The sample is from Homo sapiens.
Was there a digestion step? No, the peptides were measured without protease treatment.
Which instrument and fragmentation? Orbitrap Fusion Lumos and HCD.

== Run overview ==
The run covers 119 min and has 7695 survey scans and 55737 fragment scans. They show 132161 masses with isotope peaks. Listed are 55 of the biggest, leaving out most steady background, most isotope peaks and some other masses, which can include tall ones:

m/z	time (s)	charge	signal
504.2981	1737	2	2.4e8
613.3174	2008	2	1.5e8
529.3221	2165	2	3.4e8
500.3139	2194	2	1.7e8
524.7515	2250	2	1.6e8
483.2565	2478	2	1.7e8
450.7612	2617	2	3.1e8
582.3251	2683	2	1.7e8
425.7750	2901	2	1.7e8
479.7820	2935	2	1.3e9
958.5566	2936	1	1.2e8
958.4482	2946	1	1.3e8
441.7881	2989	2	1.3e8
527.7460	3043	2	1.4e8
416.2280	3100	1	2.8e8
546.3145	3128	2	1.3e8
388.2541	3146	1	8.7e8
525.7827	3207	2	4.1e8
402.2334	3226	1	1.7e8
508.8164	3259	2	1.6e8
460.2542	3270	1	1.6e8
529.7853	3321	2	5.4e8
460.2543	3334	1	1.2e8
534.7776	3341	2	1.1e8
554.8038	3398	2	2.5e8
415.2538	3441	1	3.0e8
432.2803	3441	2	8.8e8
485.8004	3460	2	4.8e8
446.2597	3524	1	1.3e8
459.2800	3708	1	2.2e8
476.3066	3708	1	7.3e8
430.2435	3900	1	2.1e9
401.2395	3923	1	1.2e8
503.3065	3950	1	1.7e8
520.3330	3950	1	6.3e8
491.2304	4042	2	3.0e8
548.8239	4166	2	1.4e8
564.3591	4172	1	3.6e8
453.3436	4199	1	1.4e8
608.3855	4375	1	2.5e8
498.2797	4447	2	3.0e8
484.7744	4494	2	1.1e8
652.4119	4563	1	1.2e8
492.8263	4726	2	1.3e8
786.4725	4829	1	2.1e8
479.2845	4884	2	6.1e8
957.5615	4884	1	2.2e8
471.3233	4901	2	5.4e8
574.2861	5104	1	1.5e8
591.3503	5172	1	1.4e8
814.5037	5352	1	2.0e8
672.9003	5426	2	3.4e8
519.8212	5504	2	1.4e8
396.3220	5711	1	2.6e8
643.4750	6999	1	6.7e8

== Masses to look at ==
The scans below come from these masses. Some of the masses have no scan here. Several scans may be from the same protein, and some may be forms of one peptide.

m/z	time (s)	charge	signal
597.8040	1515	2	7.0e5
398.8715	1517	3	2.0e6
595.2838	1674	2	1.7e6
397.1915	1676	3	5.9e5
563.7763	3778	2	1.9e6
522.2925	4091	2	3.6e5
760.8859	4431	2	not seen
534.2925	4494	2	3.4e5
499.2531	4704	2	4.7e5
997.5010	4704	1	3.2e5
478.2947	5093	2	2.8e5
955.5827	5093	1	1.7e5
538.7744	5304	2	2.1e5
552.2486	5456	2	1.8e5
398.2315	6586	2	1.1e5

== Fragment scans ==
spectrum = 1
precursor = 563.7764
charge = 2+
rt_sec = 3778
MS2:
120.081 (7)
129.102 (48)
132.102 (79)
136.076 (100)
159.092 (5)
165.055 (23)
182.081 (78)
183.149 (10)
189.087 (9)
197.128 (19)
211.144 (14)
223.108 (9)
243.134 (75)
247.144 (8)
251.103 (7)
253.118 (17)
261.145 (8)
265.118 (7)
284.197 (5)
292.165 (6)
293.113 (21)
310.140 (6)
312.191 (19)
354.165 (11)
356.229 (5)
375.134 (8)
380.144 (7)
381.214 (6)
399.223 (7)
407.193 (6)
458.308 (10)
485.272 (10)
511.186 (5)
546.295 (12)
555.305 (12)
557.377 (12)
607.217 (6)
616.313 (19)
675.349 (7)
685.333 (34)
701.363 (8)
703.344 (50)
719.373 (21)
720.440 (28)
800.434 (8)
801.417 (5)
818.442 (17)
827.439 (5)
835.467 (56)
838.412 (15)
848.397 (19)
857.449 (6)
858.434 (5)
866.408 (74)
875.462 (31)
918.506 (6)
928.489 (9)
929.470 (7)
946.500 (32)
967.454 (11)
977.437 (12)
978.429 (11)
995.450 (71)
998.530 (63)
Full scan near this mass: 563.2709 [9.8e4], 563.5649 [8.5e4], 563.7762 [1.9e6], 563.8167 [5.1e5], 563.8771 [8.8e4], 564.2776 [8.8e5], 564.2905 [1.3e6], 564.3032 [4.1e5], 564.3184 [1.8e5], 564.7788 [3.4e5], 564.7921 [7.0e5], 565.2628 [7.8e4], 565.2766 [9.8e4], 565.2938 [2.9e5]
Fragment ions:
132.102 y1 +L
261.145 y2 +E
356.229 b3 +KLN
485.272 b4 +E
616.313 b5 +M
703.344 b6 +S
866.408 b7 +Y
995.450 b8 +E
243.134 y2-H2O
685.333 b6-H2O
848.397 b7-H2O
977.437 b8-H2O
978.429 b8-NH3
675.349 a6
838.412 a7
967.454 a8
223.108 internal-SY-CO
251.103 internal-SY
265.118 internal-YE-CO
293.113 internal-YE
375.134 internal-NEM
380.144 internal-SYE
511.186 internal-EMSY
136.076 imm Y
Leading candidate: KLNEMSYEL, firm

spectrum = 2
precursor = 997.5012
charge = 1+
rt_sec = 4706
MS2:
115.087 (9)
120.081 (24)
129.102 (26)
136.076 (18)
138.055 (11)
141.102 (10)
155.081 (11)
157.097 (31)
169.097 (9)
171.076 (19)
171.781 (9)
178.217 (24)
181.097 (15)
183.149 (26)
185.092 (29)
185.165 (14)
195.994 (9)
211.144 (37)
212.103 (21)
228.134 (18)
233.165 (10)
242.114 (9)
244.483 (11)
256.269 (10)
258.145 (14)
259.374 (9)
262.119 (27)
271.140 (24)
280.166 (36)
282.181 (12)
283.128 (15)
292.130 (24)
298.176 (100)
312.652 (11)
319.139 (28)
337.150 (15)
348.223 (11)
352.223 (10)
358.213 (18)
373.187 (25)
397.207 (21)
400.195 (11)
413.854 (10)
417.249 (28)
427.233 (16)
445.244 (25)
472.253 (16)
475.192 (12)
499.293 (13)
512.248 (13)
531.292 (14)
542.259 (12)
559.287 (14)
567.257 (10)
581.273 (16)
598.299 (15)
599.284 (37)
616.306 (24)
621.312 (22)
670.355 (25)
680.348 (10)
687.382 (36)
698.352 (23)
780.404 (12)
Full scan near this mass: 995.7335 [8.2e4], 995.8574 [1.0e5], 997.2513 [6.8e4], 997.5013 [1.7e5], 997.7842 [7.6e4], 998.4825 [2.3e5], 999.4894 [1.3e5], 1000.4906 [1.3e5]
Fragment ions:
283.128 y2 +TY
185.092 b2 +SP
298.176 b3 +L
445.244 b4 +F
559.287 b5 +N
616.306 b6 +G
427.233 b4-H2O
542.259 b5-NH3
598.299 b6-H2O
599.284 b6-NH3
698.352 b7-NH3
157.097 a2
417.249 a4
531.292 a5
258.145 internal-GVT
271.140 internal-NGV
319.139 internal-FNG
358.213 internal-PLF
472.253 internal-PLFN
120.081 imm F
136.076 imm Y
Leading candidate: SPLFNGVTY, firm

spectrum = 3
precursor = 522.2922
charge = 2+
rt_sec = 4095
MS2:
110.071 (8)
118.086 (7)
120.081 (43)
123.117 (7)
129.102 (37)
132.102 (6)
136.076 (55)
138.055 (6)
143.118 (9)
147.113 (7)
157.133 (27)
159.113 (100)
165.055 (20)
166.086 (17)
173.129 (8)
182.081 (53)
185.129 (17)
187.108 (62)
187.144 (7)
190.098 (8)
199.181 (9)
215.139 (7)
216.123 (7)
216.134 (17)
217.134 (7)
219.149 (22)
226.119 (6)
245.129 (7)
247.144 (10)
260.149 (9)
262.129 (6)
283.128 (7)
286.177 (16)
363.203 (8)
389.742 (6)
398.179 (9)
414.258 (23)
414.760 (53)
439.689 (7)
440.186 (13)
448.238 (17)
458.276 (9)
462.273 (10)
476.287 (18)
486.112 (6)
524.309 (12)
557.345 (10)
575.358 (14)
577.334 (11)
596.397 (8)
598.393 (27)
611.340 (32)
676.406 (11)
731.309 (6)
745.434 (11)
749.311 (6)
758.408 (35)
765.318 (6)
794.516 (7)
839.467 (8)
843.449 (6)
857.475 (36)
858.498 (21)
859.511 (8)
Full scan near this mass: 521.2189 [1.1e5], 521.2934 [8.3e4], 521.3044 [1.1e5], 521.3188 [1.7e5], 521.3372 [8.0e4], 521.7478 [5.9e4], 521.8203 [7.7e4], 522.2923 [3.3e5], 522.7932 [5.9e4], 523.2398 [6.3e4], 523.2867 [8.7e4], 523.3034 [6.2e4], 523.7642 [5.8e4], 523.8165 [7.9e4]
Fragment ions:
182.081 y1 +Y
283.128 y2 +T
524.309 y4 +KL
611.340 y5 +S
758.408 y6 +F
857.475 y7 +V
187.108 b2 +SV
286.177 b3 +V
839.467 y7-H2O
159.113 a2
187.144 internal-LT-CO
215.139 internal-LT
216.134 internal-SK
219.149 internal-VF-CO
247.144 internal-VF
363.203 internal-FSK
462.273 internal-VFSK
476.287 internal-FSKL
120.081 imm F
136.076 imm Y
Leading candidate: SVVFSKLTY, firm

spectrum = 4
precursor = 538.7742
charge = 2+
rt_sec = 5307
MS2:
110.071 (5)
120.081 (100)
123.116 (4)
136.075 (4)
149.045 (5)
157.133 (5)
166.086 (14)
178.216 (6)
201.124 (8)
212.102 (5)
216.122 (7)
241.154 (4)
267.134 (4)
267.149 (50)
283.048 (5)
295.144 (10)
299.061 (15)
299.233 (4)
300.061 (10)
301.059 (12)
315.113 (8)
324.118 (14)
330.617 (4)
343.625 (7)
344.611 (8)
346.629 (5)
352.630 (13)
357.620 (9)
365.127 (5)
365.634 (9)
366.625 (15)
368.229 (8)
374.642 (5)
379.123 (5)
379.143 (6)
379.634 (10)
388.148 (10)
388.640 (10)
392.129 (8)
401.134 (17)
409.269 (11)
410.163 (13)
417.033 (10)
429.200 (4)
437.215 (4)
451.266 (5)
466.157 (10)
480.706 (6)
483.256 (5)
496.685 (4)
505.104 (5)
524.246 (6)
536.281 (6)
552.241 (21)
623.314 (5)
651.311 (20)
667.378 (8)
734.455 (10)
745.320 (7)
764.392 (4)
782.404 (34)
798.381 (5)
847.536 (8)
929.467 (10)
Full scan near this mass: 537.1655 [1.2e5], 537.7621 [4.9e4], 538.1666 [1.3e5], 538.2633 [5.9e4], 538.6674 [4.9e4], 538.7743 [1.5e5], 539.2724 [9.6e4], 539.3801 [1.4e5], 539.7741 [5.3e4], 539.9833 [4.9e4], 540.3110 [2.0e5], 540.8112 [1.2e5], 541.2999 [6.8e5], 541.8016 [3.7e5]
Fragment ions:
368.229 y3 +HVI
483.256 y4 +D
667.378 y6 +AL
782.404 y7 +D
929.467 y8 +F
295.144 b2 +FF
764.392 y7-H2O
267.149 a2
437.215 internal-ALDH
110.071 imm H
120.081 imm F
Leading candidate: FFDALDHVI, firm

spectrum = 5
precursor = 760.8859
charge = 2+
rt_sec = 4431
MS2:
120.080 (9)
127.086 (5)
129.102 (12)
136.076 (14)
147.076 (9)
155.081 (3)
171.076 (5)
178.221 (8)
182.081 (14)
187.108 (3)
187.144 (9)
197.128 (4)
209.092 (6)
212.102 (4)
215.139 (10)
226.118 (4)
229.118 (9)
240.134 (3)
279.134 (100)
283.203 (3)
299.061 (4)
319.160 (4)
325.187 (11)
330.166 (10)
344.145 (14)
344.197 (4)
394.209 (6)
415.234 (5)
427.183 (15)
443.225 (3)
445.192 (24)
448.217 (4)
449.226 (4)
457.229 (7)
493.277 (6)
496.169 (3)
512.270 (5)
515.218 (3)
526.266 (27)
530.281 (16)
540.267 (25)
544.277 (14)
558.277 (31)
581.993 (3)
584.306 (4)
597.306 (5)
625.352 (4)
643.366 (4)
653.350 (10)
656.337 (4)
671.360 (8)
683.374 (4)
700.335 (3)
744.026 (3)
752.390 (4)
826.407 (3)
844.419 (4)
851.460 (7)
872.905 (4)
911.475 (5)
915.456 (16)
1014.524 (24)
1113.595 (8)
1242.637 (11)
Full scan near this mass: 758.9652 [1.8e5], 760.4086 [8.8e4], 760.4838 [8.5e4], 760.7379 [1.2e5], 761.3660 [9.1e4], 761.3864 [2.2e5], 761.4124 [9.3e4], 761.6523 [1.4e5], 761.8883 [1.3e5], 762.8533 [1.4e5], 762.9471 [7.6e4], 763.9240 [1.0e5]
Fragment ions:
182.081 y1 +Y
279.134 y2 +P
656.337 b6
844.419 b8 +ST
915.456 b9 +A
1014.524 b10 +V
1113.595 b11 +V
1242.637 b12 +E
826.407 b8-H2O
325.187 internal-PQV
394.209 internal-PAPQ
493.277 internal-PAPQV
584.306 internal-PQVSTA
136.076 imm Y
Leading candidate: YPAPQVSTAVVEPY, firm

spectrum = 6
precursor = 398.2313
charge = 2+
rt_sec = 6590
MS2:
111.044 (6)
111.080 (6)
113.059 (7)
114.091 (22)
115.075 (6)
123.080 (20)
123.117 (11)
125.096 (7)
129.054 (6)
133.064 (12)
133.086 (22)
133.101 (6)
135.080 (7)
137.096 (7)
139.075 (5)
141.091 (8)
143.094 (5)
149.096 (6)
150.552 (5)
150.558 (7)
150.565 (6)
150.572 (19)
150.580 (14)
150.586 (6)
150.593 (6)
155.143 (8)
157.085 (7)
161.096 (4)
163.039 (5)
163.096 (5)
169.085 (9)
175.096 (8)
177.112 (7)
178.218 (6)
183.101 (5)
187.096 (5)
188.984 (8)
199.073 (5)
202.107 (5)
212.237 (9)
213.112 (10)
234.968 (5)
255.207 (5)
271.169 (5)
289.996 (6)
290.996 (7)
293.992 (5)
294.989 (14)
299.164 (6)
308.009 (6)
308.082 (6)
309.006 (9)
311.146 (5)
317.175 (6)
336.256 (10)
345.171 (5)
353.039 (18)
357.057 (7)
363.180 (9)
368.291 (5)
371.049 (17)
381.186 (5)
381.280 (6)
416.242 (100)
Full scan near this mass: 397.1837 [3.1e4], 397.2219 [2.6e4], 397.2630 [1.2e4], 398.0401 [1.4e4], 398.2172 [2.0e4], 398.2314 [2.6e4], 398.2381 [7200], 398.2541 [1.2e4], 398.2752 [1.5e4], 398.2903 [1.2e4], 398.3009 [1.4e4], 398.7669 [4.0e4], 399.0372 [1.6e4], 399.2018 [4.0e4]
Fragment ions: no ion series assigned
Leading candidate: no confident match

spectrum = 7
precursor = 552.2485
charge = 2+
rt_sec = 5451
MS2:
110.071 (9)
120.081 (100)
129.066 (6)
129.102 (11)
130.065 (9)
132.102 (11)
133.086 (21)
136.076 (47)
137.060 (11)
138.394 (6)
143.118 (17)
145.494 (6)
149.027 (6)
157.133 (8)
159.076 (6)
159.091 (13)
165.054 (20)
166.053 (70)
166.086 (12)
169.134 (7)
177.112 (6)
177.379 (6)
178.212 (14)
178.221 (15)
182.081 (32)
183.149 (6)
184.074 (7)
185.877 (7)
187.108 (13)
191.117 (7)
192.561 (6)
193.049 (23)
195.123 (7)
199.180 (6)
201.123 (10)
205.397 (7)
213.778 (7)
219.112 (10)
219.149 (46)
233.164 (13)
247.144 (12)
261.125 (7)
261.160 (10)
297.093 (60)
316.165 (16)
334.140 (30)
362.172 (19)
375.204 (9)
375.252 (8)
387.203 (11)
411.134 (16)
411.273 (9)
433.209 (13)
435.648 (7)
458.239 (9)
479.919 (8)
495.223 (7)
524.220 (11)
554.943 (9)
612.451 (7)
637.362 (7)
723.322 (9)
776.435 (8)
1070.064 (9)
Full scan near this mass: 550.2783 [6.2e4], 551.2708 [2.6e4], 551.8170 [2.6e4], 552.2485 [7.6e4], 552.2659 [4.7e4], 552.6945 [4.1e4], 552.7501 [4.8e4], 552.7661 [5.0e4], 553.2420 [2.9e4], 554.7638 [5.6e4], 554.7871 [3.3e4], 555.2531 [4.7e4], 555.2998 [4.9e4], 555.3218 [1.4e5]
Fragment ions:
166.053 y1 +M(ox)
297.093 y2 +M
411.134 y3 +N
524.220 y4 +L
247.144 b2 +VF
362.172 b3 +D
433.209 b4 +A
219.149 a2
334.140 internal-FDA
375.204 internal-FLN
120.081 imm F
Leading candidate: VFDAFLNMM(ox), firm

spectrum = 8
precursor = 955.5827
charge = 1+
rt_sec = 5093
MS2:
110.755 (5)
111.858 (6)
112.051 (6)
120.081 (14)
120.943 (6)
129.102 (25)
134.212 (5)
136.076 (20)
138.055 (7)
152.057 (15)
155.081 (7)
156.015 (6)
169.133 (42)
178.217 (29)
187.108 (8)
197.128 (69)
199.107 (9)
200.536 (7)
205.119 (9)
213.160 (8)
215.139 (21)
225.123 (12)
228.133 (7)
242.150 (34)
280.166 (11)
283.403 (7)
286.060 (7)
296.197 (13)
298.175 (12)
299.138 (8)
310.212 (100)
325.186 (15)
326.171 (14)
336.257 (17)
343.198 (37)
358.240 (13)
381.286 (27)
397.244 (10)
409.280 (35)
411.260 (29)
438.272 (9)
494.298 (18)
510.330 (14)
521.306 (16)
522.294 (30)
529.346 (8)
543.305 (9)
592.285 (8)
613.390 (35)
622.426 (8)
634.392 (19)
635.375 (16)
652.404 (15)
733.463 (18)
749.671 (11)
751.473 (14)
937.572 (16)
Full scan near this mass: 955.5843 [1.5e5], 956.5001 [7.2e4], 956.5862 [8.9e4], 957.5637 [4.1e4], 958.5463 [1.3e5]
Fragment ions:
205.119 y2 +SV
613.390 y6
242.150 b2 +QL
343.198 b3 +T
652.404 b6 +PVL
751.473 b7 +V
187.108 y2-H2O
521.306 b5-H2O
522.294 b5-NH3
634.392 b6-H2O
635.375 b6-NH3
733.463 b7-H2O
937.572 precursor-H2O
280.166 internal-TPV-H2O
298.175 internal-TPV
310.212 internal-PVL
409.280 internal-PVLV
411.260 internal-LTPV
Leading candidate: QLTPVLVSV, firm

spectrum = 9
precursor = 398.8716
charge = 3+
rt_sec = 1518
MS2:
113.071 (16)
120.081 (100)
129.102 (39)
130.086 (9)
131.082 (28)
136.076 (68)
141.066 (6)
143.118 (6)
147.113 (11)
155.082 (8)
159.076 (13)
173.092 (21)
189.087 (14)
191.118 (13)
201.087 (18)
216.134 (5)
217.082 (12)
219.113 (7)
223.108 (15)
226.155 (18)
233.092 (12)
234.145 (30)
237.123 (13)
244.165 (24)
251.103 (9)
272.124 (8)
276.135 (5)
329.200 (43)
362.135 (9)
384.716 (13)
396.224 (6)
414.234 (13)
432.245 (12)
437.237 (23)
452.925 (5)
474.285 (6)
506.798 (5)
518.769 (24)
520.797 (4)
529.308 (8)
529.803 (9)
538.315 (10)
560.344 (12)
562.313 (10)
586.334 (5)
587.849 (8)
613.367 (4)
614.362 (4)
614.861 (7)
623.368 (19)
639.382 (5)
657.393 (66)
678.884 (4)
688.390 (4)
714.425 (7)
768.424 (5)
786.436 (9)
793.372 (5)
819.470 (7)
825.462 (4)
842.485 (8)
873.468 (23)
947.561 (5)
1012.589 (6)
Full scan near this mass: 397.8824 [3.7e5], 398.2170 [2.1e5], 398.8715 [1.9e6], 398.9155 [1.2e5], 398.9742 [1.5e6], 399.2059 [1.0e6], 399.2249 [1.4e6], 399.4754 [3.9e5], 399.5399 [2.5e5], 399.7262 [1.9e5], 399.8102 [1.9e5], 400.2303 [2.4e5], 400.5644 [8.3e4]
Fragment ions:
147.113 y1 +K
244.165 y2 +P
432.245 y4 +ST
560.344 y5 +K
657.393 y6 +P
329.200 y6²⁺
786.436 y7 +E
873.468 y8 +S
437.237 y8²⁺
518.769 y9²⁺ +Y
159.076 b2 +GT
129.102 y1-H2O
130.086 y1-NH3
226.155 y2-H2O
414.234 y4-H2O
639.382 y6-H2O
768.424 y7-H2O
384.716 y7-H2O²⁺
141.066 b2-H2O
131.082 a2
189.087 internal-ST
216.134 internal-KS
217.082 internal-SE
223.108 internal-YS-CO
233.092 internal-YS-H2O
251.103 internal-YS
136.076 imm Y
Leading candidate: GTYSEPKSTPK, firm

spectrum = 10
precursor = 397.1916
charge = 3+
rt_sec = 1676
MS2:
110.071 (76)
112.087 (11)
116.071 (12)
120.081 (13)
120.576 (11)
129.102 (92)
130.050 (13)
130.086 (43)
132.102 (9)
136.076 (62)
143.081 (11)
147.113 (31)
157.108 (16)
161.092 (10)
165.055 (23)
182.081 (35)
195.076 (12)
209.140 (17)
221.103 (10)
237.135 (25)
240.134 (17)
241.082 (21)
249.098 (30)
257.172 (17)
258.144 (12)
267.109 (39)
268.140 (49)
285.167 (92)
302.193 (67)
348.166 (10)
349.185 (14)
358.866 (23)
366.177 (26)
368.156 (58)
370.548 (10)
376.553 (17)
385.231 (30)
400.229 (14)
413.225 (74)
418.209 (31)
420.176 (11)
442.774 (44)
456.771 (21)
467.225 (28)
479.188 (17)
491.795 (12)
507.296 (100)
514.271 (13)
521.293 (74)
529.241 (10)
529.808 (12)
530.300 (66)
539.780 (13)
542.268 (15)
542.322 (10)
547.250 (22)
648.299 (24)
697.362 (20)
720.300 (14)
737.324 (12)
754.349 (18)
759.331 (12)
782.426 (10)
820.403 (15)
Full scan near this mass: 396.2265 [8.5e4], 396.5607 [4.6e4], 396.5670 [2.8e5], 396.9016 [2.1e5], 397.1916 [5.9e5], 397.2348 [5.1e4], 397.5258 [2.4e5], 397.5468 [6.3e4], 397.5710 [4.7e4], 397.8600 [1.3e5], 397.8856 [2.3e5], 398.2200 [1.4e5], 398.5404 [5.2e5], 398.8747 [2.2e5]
Fragment ions:
182.081 y1 +Y
418.209 y3 +HV
547.250 y4 +E
648.299 y5 +T
285.167 b2 +RQ
413.225 b3 +Q
542.268 b4 +E
529.241 y4-H2O
759.331 y6-H2O
268.140 b2-NH3
754.349 b6-H2O
257.172 a2
385.231 a3
514.271 a4
348.166 internal-EHV-H2O
366.177 internal-EHV
368.156 internal-TEH
467.225 internal-TEHV
110.071 imm H
112.087 imm R-NH3
136.076 imm Y
Leading candidate: RQQETEHVY, firm

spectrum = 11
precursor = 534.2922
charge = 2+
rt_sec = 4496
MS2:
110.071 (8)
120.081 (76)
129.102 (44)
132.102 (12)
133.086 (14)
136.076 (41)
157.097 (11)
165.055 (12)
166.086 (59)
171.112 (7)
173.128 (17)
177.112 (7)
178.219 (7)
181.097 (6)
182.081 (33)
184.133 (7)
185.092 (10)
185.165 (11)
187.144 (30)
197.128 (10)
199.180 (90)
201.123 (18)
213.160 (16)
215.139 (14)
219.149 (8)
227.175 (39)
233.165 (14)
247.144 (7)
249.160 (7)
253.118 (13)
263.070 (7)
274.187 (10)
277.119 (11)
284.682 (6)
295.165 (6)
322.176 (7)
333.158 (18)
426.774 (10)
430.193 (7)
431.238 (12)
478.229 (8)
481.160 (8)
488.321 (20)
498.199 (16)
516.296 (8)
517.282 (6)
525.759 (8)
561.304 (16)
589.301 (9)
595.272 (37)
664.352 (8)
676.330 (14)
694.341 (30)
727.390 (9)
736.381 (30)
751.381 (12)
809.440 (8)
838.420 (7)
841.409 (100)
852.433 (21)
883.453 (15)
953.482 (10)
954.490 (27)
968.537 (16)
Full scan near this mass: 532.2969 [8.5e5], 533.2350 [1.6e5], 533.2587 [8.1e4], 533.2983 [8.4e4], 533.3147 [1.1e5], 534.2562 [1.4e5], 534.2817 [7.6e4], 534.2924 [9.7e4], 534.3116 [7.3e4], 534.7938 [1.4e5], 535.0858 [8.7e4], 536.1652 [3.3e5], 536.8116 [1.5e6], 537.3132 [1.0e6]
Fragment ions:
166.086 y1 +F
595.272 y5
694.341 y6 +V
841.409 y7 +F
954.490 y8 +L
227.175 b2 +IL
676.330 y6-H2O
199.180 a2
430.193 internal-KGED
488.321 internal-LFVK
120.081 imm F
Leading candidate: ILFVKGEDF, good

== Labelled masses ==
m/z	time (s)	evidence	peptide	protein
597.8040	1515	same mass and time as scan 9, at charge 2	GTYSEPKSTPK	AKR1D1
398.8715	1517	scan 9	GTYSEPKSTPK	AKR1D1
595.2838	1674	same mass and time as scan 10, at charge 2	RQQETEHVY	PDE4DIP
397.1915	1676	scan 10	RQQETEHVY	PDE4DIP
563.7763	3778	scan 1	KLNEMSYEL	PDE4DIP
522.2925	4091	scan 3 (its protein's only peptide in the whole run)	SVVFSKLTY	RABGAP1 (rests on one peptide)
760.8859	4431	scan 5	YPAPQVSTAVVEPY	TUBA1B (or a close relative)
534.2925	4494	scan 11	ILFVKGEDF	SSR1
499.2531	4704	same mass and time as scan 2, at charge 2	SPLFNGVTY	PI4KA
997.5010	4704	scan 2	SPLFNGVTY	PI4KA
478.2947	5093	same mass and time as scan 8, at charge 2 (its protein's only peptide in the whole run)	QLTPVLVSV	ABCC2 (rests on one peptide)
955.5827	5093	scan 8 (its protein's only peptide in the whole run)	QLTPVLVSV	ABCC2 (rests on one peptide)
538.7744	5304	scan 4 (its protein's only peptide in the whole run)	FFDALDHVI	FBXW5 (rests on one peptide)
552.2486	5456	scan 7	VFDAFLNMM(ox)	PI4KA
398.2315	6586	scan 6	no label	-

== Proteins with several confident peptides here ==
- Scans 1 and 10: 2 peptides of Myomegalin (PDE4DIP, Q5VU43). These scans cover residues 94-102 and 261-269 of its 2346 residues.
- Scans 2 and 7: 2 peptides of Phosphatidylinositol 4-kinase alpha (PI4KA, P42356). These scans cover residues 311-319 and 943-951 of its 2102 residues.